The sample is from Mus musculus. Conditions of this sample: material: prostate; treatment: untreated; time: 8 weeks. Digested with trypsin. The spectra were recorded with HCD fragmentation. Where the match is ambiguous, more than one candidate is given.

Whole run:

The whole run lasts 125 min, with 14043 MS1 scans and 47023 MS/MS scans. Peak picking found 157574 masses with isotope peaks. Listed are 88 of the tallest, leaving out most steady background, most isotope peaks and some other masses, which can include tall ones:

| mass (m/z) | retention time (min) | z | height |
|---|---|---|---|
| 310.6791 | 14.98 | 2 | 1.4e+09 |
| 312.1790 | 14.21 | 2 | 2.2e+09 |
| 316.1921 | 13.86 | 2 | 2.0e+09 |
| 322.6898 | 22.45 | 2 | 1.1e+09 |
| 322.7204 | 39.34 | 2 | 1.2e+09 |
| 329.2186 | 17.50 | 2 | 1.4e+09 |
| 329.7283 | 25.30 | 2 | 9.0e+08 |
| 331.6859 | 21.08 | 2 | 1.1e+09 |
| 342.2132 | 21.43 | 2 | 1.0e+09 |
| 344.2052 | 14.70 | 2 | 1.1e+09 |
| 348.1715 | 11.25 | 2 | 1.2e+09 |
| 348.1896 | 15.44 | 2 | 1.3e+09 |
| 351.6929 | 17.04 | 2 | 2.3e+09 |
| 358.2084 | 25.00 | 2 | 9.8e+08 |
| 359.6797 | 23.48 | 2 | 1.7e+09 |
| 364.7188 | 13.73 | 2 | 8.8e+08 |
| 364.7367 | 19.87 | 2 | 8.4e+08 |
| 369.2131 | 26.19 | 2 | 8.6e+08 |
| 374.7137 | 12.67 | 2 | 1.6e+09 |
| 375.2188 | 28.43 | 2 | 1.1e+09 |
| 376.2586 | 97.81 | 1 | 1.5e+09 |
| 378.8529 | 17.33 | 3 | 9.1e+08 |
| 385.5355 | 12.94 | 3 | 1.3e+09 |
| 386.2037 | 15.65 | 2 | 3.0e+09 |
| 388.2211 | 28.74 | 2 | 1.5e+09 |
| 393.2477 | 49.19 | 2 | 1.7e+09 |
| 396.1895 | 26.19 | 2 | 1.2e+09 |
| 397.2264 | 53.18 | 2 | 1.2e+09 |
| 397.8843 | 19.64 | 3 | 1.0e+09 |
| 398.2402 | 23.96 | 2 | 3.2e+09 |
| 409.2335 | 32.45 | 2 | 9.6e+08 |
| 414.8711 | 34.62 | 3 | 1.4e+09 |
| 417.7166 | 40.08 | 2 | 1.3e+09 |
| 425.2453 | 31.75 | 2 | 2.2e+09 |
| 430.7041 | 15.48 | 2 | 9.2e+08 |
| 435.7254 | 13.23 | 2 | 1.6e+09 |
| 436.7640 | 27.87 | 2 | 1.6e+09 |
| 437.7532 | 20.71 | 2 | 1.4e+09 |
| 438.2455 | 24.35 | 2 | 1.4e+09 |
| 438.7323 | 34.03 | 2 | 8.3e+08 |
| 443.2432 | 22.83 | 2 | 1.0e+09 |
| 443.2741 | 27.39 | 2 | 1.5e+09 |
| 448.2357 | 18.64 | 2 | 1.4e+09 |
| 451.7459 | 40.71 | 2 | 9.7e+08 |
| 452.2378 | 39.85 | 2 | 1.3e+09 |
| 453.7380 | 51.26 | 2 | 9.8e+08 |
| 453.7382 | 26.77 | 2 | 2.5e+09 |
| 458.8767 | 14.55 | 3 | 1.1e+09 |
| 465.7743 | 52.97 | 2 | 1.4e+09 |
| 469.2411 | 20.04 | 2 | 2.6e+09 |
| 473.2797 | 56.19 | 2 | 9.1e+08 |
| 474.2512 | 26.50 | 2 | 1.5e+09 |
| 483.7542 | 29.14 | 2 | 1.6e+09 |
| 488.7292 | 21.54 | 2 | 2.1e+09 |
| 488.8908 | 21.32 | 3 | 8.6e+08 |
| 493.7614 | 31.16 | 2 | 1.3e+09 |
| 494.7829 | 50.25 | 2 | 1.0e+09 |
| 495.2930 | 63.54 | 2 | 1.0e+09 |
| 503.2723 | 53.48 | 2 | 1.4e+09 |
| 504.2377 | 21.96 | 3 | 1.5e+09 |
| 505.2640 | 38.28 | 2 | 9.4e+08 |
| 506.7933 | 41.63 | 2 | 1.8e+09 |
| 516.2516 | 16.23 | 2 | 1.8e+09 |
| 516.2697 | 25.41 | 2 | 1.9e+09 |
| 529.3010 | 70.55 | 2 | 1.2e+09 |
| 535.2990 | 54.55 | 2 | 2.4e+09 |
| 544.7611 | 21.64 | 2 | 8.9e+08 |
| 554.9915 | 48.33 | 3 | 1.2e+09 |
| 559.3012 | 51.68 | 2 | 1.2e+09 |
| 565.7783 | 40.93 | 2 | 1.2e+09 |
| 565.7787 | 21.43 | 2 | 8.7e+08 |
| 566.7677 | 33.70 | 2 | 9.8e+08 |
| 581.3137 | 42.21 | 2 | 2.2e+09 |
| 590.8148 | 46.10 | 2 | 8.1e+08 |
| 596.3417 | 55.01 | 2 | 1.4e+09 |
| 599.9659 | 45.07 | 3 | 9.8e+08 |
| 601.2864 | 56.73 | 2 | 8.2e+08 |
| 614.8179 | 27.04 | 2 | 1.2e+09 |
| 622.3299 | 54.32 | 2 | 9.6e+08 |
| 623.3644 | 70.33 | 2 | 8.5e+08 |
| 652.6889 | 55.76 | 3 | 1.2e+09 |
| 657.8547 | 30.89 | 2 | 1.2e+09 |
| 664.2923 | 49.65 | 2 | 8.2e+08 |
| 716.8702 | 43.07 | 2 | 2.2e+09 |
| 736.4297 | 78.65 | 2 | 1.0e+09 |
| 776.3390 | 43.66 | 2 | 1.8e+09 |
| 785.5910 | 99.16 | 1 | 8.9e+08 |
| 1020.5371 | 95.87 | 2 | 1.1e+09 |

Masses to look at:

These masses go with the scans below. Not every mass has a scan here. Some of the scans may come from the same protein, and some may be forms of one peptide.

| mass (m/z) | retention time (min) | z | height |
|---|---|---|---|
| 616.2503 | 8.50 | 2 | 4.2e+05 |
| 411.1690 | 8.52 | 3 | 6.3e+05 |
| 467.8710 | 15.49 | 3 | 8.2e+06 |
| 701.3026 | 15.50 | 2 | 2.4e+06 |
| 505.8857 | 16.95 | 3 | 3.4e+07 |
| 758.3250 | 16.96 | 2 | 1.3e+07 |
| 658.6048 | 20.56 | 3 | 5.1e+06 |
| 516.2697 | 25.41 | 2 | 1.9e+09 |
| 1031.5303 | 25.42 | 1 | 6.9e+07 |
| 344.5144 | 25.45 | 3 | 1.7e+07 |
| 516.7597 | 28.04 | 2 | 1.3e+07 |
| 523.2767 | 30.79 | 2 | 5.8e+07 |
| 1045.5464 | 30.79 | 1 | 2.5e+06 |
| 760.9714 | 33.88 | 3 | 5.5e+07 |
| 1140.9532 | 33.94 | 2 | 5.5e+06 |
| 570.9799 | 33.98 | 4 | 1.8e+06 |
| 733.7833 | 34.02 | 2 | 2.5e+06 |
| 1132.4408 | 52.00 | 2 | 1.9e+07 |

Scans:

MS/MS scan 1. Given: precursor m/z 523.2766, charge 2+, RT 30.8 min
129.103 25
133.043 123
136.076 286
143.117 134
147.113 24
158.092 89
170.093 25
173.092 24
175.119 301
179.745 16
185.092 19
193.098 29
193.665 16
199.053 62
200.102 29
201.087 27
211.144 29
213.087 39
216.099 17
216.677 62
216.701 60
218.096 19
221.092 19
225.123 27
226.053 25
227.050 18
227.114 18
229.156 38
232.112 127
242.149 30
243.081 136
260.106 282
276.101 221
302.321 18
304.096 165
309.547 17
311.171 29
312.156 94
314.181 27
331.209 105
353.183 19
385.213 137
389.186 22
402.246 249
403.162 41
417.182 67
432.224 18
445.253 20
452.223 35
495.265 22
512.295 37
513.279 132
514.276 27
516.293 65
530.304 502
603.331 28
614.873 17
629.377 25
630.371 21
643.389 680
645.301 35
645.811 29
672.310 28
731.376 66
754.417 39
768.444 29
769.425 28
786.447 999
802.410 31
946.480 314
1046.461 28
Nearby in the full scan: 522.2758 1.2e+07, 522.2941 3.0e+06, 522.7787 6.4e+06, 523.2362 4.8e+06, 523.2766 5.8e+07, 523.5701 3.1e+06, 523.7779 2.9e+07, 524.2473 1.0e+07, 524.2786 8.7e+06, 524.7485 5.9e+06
Interpreted peaks:
y1 +R	175.119
y3 +GV	331.209
y4 +A	402.246
y5 +Q	530.304
y6 +I	643.389
y7 +E(me)	786.447
y8 +C(cam)	946.480
b2 +VC(cam)	260.106
b3 +E(me)	403.162
y1-NH3	158.092
y3-NH3	314.181
y5-NH3	513.279
y7-NH3	769.425
a2	232.112
p-H2O^2+	514.276
internal QA	200.102
internal IQ	242.149
internal C(cam)E(me)-CO	276.101
internal C(cam)E(me)	304.096
internal C(cam)E(me)I	417.182
immonium C(cam)	133.043
Peptide call: VC(cam)E(me)IQAGVR (fairly high, 90%)

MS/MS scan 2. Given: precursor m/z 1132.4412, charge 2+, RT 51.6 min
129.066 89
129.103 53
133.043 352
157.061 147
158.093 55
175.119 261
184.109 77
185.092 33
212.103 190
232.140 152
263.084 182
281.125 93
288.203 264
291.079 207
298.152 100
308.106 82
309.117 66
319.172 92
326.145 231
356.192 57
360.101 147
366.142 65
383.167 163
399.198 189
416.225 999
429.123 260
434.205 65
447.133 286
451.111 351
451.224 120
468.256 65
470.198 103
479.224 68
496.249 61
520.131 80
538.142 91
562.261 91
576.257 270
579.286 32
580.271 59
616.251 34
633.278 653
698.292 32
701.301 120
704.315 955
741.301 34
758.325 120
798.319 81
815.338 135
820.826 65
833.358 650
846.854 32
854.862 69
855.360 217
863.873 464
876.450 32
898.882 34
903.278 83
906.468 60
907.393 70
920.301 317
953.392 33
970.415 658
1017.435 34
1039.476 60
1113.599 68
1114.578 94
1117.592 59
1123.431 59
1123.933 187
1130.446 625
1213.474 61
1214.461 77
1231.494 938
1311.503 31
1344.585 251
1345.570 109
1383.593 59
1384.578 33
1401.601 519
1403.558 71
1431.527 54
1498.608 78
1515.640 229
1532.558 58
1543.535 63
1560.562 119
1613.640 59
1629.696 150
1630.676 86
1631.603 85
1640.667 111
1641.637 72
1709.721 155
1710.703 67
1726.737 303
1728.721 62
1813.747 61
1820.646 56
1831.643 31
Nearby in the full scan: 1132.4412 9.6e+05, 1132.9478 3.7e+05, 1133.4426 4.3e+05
Interpreted peaks:
y1 +R	175.119
y2 +G	232.140
y3 +S	319.172
y4 +P	416.225
y5 +C(cam)	576.257
y6 +G	633.278
y7 +A	704.315
y8 +E	833.358
y9 +H	970.415
y10 +C(cam)	1130.446
y11 +T	1231.494
y11^2+	616.251
y12 +L	1344.585
y13 +G	1401.601
y13^2+	701.301
y14 +N	1515.640
y14^2+	758.325
y15 +N	1629.696
y16 +P	1726.737
y16^2+	863.873
y17^2+ +S	907.393
b2 +C(pyrocam)F	291.079
b3 +C(cam)	451.111
b4 +S	538.142
b8	920.301
b12	1431.527
b13 +E	1560.562
b14 +A	1631.603
y1-NH3	158.093
y4-NH3	399.198
y9-NH3	953.392
y11-H2O	1213.474
y11-NH3	1214.461
y13-H2O	1383.593
y13-NH3	1384.578
y14-NH3	1498.608
y16-NH3	1709.721
y16-H2O^2+	854.862
y16-NH3^2+	855.360
y17-NH3^2+	898.882
b4-H2O	520.131
b8-NH3	903.278
b13-NH3	1543.535
b16-NH3	1831.643
a2	263.084
p-H2O^2+	1123.431
p-NH3^2+	1123.933
internal AG	129.066
internal PN-CO	184.109
internal SP	185.092
internal PN	212.103
internal FC(cam)	308.106
internal PNN	326.145
internal PNNG	383.167
internal PNNGL	496.249
immonium C(cam)	133.043
Peptide call: C(pyrocam)FC(cam)SPNNGLTC(cam)HEAGC(cam)PSGR (medium, 75%)

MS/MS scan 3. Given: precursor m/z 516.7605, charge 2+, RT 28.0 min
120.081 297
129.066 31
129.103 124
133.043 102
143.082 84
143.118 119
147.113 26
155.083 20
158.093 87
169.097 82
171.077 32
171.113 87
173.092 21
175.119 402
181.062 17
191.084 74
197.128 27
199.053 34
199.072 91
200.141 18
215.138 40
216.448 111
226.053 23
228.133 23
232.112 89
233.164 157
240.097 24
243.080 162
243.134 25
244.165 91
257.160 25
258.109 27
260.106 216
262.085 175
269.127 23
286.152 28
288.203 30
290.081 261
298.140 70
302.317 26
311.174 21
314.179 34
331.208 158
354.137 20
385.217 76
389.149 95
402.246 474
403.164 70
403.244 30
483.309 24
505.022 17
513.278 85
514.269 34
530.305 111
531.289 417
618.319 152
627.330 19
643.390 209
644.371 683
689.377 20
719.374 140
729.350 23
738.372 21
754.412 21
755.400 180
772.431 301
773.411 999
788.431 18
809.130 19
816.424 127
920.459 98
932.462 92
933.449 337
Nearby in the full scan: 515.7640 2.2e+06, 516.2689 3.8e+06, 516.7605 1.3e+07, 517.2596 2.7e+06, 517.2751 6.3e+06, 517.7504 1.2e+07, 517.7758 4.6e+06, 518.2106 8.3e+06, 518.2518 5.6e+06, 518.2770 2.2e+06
Relative to scan 1, this peptide measures about 13.03 Da lighter. Recurring here: scan 1's b2, y1, y3 and y4. Moved by the same mass: that scan's y7 to 773.411, y8 to 933.449.
Interpreted peaks:
y1 +R	175.119
y3 +GV	331.208
y4 +A	402.246
y5 +Q(deam)	531.289
y6 +I	644.371
y7 +E	773.411
y8 +C(cam)	933.449
b2 +VC(cam)	260.106
b3 +E	389.149
y1-NH3	158.093
y2-NH3	257.160
y3-NH3	314.179
y4-NH3	385.217
y7-H2O	755.400
a2	232.112
internal AG	129.066
internal EI-CO	215.138
internal AGV	228.133
internal EI	243.134
internal Q(deam)AG	258.109
internal C(cam)E-CO	262.085
internal C(cam)E	290.081
internal C(cam)EI	403.164
immonium C(cam)	133.043
Peptide call: VC(cam)EIQ(deam)AGVR (high, 99%)

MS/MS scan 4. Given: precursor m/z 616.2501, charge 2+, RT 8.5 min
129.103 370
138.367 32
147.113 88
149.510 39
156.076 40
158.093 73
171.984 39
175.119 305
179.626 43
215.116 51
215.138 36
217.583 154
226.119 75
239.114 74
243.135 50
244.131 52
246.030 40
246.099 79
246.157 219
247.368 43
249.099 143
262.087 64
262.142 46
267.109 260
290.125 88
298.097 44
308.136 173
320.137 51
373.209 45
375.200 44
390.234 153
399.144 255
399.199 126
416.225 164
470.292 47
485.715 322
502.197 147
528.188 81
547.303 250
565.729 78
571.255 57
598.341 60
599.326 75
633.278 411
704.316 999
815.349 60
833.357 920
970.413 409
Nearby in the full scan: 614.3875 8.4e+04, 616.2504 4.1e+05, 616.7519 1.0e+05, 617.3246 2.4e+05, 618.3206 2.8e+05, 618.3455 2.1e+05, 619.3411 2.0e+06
Interpreted peaks:
y1 +R	175.119
y4 +PSG	416.225
y6 +GC(cam)	633.278
y7 +A	704.316
y8 +E	833.357
y9 +H	970.413
y9^2+	485.715
y10^2+ +C(cam)	565.729
b2 +TC(cam)	262.087
b3 +H	399.144
b4 +E	528.188
y1-NH3	158.093
y2-NH3	215.116
y4-NH3	399.199
y6-H2O^2+	308.136
y8-H2O	815.349
internal HE-CO	239.114
internal HE-H2O	249.099
internal HE	267.109
internal C(cam)H	298.097
Peptide call: TC(cam)HEAGC(cam)PSGR (high, 99%)

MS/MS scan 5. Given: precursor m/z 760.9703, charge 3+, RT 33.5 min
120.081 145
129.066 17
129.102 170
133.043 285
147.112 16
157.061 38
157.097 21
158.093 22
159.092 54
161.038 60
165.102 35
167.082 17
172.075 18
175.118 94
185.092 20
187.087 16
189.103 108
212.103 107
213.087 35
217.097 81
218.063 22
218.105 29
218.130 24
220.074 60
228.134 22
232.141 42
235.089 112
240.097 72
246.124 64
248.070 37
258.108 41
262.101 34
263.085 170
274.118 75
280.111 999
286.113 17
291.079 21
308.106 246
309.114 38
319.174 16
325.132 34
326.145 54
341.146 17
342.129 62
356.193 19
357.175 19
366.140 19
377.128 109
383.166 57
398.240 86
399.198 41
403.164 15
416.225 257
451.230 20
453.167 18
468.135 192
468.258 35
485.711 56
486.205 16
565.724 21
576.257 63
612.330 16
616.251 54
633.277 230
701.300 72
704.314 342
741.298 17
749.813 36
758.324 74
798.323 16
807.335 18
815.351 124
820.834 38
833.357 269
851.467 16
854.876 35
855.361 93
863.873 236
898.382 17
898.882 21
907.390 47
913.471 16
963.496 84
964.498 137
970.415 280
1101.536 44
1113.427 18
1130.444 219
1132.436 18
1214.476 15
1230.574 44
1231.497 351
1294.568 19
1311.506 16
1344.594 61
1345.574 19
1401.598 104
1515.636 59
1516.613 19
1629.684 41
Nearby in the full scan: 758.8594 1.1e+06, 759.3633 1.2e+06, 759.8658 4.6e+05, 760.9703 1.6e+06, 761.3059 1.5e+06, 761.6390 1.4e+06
Relative to scan 4, the neutral mass is about 1049.40 Da heavier. Recurring here: that scan's y1, y4, y6, y7, y8, y9, y9^2+ and y10^2+.
Interpreted peaks:
y1 +R	175.118
y2 +G	232.141
y3 +S	319.174
y4 +P	416.225
y5 +C(cam)	576.257
y6 +G	633.277
y7 +A	704.314
y8 +E	833.357
y9 +H	970.415
y9^2+	485.711
y10 +C(cam)	1130.444
y10^2+	565.724
y11 +T	1231.497
y11^2+	616.251
y13 +GL	1401.598
y13^2+	701.300
y14 +N	1515.636
y14^2+	758.324
y15 +N	1629.684
y15^2+	815.351
y16^2+ +P	863.873
y17^2+ +S	907.390
b2 +C(cam)F	308.106
b3 +C(cam)	468.135
y1-NH3	158.093
y4-NH3	399.198
y10-NH3	1113.427
y11-NH3	1214.476
y14-NH3^2+	749.813
y16-H2O^2+	854.876
y16-NH3^2+	855.361
y17-H2O^2+	898.382
y17-NH3^2+	898.882
a1	133.043
a2	280.111
internal AG	129.066
internal SP-CO	157.097
internal SP-H2O	167.082
internal SP	185.092
internal PN	212.103
internal C(cam)S-CO	220.074
internal EAG-H2O	240.097
internal C(cam)S	248.070
internal EAG	258.108
internal NNG	286.113
internal PNN	326.145
internal PNNG	383.166
immonium F	120.081
Peptide call: C(cam)FC(cam)SPNNGLTC(cam)HEAGC(cam)PSGR (high, 99%)

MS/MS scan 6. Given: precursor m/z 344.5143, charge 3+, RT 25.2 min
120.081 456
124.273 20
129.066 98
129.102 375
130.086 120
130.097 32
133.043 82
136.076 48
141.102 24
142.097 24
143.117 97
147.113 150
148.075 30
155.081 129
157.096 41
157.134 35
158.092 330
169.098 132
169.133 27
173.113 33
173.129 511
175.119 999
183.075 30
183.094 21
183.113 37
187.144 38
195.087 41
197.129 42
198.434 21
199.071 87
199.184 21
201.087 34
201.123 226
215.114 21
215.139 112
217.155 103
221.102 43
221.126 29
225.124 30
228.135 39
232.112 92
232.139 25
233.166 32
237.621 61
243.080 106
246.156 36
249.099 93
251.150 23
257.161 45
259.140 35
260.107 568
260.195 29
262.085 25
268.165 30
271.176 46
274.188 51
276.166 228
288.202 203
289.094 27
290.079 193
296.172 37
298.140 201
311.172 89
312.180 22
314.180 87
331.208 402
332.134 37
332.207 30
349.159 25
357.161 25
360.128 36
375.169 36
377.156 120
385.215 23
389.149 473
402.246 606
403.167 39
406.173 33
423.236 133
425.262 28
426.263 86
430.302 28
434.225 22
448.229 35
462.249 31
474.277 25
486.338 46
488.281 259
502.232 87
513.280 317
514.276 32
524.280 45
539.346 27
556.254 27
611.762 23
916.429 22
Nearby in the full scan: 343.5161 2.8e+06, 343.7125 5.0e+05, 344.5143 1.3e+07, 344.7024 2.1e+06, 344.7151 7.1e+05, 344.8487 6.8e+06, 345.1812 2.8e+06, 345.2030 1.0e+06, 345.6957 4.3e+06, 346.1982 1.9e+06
Compared with scan 3, the neutral mass is about 0.99 Da lighter. The peaks in common include that scan's b2, b3, y1, y3 and y4.
Interpreted peaks:
y1 +R	175.119
y2 +V	274.188
y3 +G	331.208
y4 +A	402.246
b2 +VC(cam)	260.107
b3 +E	389.149
b4 +I	502.232
y1-NH3	158.092
y2-NH3	257.161
y3-NH3	314.180
y5-NH3	513.280
a2	232.112
internal AGV	228.135
internal C(cam)EI	403.167
immonium C(cam)	133.043
Peptide call: VC(cam)EIQAGVR (high, 99%)

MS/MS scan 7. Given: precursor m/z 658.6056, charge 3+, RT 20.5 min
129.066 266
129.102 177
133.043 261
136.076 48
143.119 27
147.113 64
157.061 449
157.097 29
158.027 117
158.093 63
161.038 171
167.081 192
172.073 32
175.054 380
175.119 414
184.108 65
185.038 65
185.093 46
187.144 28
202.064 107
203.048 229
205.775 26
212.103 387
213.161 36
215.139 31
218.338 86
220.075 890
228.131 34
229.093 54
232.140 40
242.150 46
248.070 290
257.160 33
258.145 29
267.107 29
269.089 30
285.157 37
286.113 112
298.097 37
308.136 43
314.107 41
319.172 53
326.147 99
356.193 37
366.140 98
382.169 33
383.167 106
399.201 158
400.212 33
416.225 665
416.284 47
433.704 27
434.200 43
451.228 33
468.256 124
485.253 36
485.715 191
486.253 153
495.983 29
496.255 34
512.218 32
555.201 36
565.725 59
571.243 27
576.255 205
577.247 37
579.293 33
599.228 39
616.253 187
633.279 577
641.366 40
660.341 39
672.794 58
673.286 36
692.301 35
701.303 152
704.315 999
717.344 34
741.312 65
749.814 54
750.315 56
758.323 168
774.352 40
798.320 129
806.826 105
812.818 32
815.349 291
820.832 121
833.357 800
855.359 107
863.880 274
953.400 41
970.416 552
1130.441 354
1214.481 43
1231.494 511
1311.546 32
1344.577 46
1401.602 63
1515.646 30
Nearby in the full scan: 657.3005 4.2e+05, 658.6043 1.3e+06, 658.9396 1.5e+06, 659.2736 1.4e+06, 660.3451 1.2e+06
Compared with scan 5, this peptide measures about 307.09 Da lighter. Recurring here: scan 5's y11, y11^2+, y13, y13^2+, y14, y14^2+, y15^2+ and y16^2+.
Interpreted peaks:
y1 +R	175.119
y2 +G	232.140
y3 +S	319.172
y4 +P	416.225
y5 +C(cam)	576.255
y6 +G	633.279
y7 +A	704.315
y8 +E	833.357
y9 +H	970.416
y9^2+	485.715
y10 +C(cam)	1130.441
y10^2+	565.725
y11 +T	1231.494
y11^2+	616.253
y12 +L	1344.577
y12^2+	672.794
y13 +G	1401.602
y13^2+	701.303
y14 +N	1515.646
y14^2+	758.323
y15^2+ +N	815.349
y16^2+ +P	863.880
b2 +C(cam)S	248.070
y1-NH3	158.093
y4-NH3	399.201
y6-H2O^2+	308.136
y9-NH3	953.400
y11-NH3	1214.481
y13-H2O^2+	692.301
y14-NH3^2+	749.814
y15-NH3^2+	806.826
y16-NH3^2+	855.359
b5-H2O	555.201
a1	133.043
a2	220.075
internal AG	129.066
internal SP-CO	157.097
internal SP-H2O	167.081
internal NG	172.073
internal PN-CO	184.108
internal SP	185.093
internal LT-CO	187.144
internal PN	212.103
internal LT	215.139
internal NN	229.093
internal HE	267.107
internal NGL	285.157
internal NNG	286.113
internal C(cam)H	298.097
internal PNN	326.147
internal PNNG	383.167
internal PNNGL	496.255
y14-NH3^2+ isotope	750.315
Peptide call: C(cam)SPNNGLTC(cam)HEAGC(cam)PSGR (high, 99%)

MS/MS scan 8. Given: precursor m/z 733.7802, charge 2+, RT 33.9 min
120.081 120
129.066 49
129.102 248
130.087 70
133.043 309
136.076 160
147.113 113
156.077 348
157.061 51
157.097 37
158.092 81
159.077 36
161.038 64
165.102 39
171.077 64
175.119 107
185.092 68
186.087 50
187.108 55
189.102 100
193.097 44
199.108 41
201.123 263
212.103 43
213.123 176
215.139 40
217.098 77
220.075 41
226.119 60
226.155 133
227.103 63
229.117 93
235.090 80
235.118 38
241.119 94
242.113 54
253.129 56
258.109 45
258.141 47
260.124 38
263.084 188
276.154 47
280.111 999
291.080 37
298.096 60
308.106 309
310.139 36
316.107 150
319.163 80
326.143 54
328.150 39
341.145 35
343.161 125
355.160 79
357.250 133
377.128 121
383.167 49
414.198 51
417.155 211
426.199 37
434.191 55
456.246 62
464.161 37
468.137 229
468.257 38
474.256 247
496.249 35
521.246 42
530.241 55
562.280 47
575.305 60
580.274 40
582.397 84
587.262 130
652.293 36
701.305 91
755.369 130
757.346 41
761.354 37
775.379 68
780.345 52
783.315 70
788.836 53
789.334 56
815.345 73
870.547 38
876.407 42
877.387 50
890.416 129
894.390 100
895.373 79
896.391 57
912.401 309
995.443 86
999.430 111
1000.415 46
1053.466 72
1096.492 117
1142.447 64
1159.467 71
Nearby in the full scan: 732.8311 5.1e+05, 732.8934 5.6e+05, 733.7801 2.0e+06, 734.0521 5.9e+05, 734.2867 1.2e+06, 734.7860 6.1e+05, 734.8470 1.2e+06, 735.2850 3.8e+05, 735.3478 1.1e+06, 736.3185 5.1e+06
Relative to scan 5, the neutral mass is about 814.34 Da lighter. Shared peaks include scan 5's b2 and b3. Shifted by that mass: scan 5's y9 to 156.077 (y1 here), y10 to 316.107 (y2 here), y11 to 417.155 (y3 here), y13 to 587.262 (y5 here), y14 to 701.305 (y6 here).
Interpreted peaks:
y1 +H	156.077
y2 +C(cam)	316.107
y3 +T	417.155
y4 +L	530.241
y5 +G	587.262
y6 +N	701.305
y7 +N	815.345
y8 +P	912.401
y9 +S	999.430
y10 +C(cam)	1159.467
b2 +C(cam)F	308.106
b3 +C(cam)	468.137
y2-H2O	298.096
y8-H2O	894.390
y8-NH3	895.373
y10-NH3	1142.447
a1	133.043
a2	280.111
internal PNN	326.143
internal PNNG	383.167
internal PNNGL	496.249
immonium F	120.081
Peptide call: C(cam)FC(cam)SPNNGLTC(cam)H (high, 99%)

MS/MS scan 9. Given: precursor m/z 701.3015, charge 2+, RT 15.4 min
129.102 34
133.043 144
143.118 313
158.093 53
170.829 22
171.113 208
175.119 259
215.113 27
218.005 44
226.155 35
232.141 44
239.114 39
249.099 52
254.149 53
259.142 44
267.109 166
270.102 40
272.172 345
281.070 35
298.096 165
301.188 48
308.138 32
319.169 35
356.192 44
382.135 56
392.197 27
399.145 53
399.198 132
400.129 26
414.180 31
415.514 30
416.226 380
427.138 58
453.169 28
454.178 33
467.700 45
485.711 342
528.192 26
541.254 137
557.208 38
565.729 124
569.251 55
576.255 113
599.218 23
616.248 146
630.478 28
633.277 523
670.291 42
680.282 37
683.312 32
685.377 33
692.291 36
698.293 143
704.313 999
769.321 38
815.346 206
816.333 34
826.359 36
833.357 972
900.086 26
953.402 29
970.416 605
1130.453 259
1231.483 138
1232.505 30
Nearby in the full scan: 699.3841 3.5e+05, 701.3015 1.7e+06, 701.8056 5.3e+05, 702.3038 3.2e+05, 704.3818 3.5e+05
Compared with scan 4, the neutral mass is about 170.10 Da heavier. The peaks in common include scan 4's y1, y4, y6, y7, y8, y9, y9^2+ and y10^2+. Moved by the same mass: that scan's b3 to 569.251 (b5 here), b4 to 698.293 (b6 here).
Interpreted peaks:
y1 +R	175.119
y2 +G	232.141
y3 +S	319.169
y4 +P	416.226
y5 +C(cam)	576.255
y6 +G	633.277
y7 +A	704.313
y8 +E	833.357
y9 +H	970.416
y9^2+	485.711
y10 +C(cam)	1130.453
y10^2+	565.729
y11 +T	1231.483
y11^2+	616.248
b2 +GL	171.113
b5 +TC(cam)H	569.251
b6 +E	698.293
b7 +A	769.321
b8 +G	826.359
y1-NH3	158.093
y2-NH3	215.113
y4-NH3	399.198
y6-H2O^2+	308.138
y8-H2O	815.346
y8-NH3	816.333
y10-NH3^2+	557.208
b3-H2O	254.149
b4-H2O	414.180
b6-H2O	680.282
a2	143.118
a5	541.254
p-H2O^2+	692.291
internal HE-CO	239.114
internal HE-H2O	249.099
internal HE	267.109
internal C(cam)H-CO	270.102
internal C(cam)H	298.096
internal TC(cam)H	399.145
internal C(cam)HE	427.138
immonium C(cam)	133.043
Peptide call: GLTC(cam)HEAGC(cam)PSGR (high, 99%)

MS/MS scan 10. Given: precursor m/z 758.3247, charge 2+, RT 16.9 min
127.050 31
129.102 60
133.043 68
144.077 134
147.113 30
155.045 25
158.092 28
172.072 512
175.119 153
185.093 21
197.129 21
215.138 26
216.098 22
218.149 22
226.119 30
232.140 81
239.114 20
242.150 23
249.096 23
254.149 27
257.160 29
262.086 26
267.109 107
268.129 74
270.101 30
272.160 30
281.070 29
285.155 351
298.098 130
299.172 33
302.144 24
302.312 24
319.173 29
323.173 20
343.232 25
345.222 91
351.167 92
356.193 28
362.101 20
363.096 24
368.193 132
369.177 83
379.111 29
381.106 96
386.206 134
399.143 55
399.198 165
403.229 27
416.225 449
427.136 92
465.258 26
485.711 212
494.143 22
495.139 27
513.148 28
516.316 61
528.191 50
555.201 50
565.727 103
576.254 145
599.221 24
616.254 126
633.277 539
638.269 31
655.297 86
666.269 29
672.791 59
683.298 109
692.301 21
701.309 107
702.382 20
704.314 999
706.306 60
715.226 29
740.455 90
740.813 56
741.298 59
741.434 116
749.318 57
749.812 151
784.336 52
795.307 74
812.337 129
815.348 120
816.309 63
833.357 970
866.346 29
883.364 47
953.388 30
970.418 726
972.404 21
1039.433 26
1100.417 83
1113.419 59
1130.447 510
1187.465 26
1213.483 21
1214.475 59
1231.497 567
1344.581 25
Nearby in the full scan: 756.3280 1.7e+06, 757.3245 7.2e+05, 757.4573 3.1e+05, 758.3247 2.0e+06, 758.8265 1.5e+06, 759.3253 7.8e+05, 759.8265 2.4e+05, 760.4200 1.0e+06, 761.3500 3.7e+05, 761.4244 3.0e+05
Relative to scan 9, this peptide measures about 114.05 Da heavier. Shared peaks include that scan's y7, y8, y9, y9^2+, y10, y10^2+, y11 and y11^2+. Moved by the same mass: that scan's b2 to 285.155 (b3 here), b5 to 683.298 (b6 here), b6 to 812.337 (b7 here), b7 to 883.364 (b8 here).
Interpreted peaks:
y1 +R	175.119
y2 +G	232.140
y3 +S	319.173
y4 +P	416.225
y5 +C(cam)	576.254
y6 +G	633.277
y7 +A	704.314
y8 +E	833.357
y9 +H	970.418
y9^2+	485.711
y10 +C(cam)	1130.447
y10^2+	565.727
y11 +T	1231.497
y11^2+	616.254
y12 +L	1344.581
y12^2+	672.791
y13^2+ +G	701.309
b2 +NG	172.072
b3 +L	285.155
b4 +T	386.206
b6 +C(cam)H	683.298
b7 +E	812.337
b8 +A	883.364
b10 +GC(cam)	1100.417
y1-NH3	158.092
y3-NH3	302.144
y4-NH3	399.198
y8-H2O	815.348
y9-NH3	953.388
y10-NH3	1113.419
y11-H2O	1213.483
y11-NH3	1214.475
y13-H2O^2+	692.301
b2-NH3	155.045
b3-NH3	268.129
b4-H2O	368.193
b4-NH3	369.177
b6-NH3	666.269
b7-NH3	795.307
b8-NH3	866.346
a2	144.077
a3	257.160
a6	655.297
a7	784.336
p-H2O^2+	749.318
p-NH3^2+	749.812
internal PS	185.093
internal LT-H2O	197.129
internal LT	215.138
internal HE-CO	239.114
internal HE-H2O	249.096
internal GLT-H2O	254.149
internal TC(cam)	262.086
internal HE	267.109
internal C(cam)H-CO	270.101
internal GLT	272.160
internal C(cam)H	298.098
internal TC(cam)H	399.143
internal C(cam)HE	427.136
internal TC(cam)HE	528.191
immonium C(cam)	133.043
Peptide call: NGLTC(cam)HEAGC(cam)PSGR (high, 99%)

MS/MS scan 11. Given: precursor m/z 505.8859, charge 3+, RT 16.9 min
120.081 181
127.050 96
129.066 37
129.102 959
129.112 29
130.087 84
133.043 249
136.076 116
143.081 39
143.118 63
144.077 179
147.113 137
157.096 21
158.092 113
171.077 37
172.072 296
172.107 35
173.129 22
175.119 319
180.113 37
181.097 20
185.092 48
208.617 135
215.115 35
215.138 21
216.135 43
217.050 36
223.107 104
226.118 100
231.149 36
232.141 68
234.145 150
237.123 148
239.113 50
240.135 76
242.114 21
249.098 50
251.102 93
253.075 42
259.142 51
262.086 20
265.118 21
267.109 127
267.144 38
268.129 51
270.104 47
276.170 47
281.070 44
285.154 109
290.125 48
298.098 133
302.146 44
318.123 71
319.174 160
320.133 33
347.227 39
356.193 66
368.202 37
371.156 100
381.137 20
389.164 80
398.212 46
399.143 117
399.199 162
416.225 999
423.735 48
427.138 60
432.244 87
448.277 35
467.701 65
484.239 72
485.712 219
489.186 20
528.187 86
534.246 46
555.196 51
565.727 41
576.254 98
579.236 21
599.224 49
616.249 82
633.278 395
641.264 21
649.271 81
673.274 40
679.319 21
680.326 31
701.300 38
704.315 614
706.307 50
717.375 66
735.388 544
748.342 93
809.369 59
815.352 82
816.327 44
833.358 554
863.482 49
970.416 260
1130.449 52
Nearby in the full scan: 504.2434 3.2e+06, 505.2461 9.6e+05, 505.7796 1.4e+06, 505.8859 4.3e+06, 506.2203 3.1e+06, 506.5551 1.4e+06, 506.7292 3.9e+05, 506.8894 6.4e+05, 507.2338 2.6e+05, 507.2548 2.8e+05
The same neutral mass as scan 10, at another charge and at about the same time. Recurring here: scan 10's y7, y8, y9, y9^2+, y10, y10^2+, y11^2+ and y13^2+.
Interpreted peaks:
y1 +R	175.119
y2 +G	232.141
y3 +S	319.174
y4 +P	416.225
y4^2+	208.617
y5 +C(cam)	576.254
y6 +G	633.278
y7 +A	704.315
y8 +E	833.358
y9 +H	970.416
y9^2+	485.712
y10 +C(cam)	1130.449
y10^2+	565.727
y11^2+ +T	616.249
y13^2+ +GL	701.300
b2 +NG	172.072
b3 +L	285.154
y1-NH3	158.092
y2-NH3	215.115
y3-NH3	302.146
y4-H2O	398.212
y4-NH3	399.199
y8-H2O	815.352
y8-NH3	816.327
b3-H2O	267.144
b3-NH3	268.129
a2	144.077
internal AG	129.066
internal PS-CO	157.096
internal PS	185.092
internal LT	215.138
internal HE-CO	239.113
internal PSG	242.114
internal HE-H2O	249.098
internal TC(cam)	262.086
internal HE	267.109
internal C(cam)H-CO	270.104
internal C(cam)H	298.098
internal TC(cam)H-H2O	381.137
internal TC(cam)H	399.143
internal C(cam)HE	427.138
internal TC(cam)HE	528.187
immonium R	129.112
immonium C(cam)	133.043
Peptide call: NGLTC(cam)HEAGC(cam)PSGR (high, 99%)

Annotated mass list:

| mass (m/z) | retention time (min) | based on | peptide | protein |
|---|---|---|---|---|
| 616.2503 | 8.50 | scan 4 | TC(cam)HEAGC(cam)PSGR | Fcgbpl1 |
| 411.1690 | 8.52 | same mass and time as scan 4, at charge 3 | TC(cam)HEAGC(cam)PSGR | Fcgbpl1 |
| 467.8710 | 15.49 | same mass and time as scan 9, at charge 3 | GLTC(cam)HEAGC(cam)PSGR | Fcgbpl1 |
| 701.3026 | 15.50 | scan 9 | GLTC(cam)HEAGC(cam)PSGR | Fcgbpl1 |
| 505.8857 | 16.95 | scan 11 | NGLTC(cam)HEAGC(cam)PSGR | Fcgbpl1 |
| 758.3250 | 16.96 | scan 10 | NGLTC(cam)HEAGC(cam)PSGR | Fcgbpl1 |
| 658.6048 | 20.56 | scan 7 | C(cam)SPNNGLTC(cam)HEAGC(cam)PSGR | Fcgbpl1 |
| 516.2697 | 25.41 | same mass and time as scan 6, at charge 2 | VC(cam)EIQAGVR | Fcgbpl1 |
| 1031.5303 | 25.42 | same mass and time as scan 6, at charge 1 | VC(cam)EIQAGVR | Fcgbpl1 |
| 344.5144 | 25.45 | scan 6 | VC(cam)EIQAGVR | Fcgbpl1 |
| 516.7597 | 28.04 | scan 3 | VC(cam)EIQ(deam)AGVR | Fcgbpl1 |
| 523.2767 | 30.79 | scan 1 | VC(cam)E(me)IQAGVR | Fcgbpl1 |
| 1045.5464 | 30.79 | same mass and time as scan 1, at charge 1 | VC(cam)E(me)IQAGVR | Fcgbpl1 |
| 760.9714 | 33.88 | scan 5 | C(cam)FC(cam)SPNNGLTC(cam)HEAGC(cam)PSGR | Fcgbpl1 |
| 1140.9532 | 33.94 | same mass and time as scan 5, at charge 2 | C(cam)FC(cam)SPNNGLTC(cam)HEAGC(cam)PSGR | Fcgbpl1 |
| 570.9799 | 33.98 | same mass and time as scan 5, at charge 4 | C(cam)FC(cam)SPNNGLTC(cam)HEAGC(cam)PSGR | Fcgbpl1 |
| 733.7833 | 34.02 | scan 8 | C(cam)FC(cam)SPNNGLTC(cam)H | Fcgbpl1 |
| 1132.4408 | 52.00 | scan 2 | C(pyrocam)FC(cam)SPNNGLTC(cam)HEAGC(cam)PSGR (uncertain) | Fcgbpl1, if the peptide is right |

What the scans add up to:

- Scans 1, 3, 4, 5, 6, 7, 8, 9, 10 and 11: 7 peptides of Mucin-2 (Fcgbpl1, E9PVG8). These scans cover residues 2374-2402 of its 2581 residues. Scan 2 may belong here too.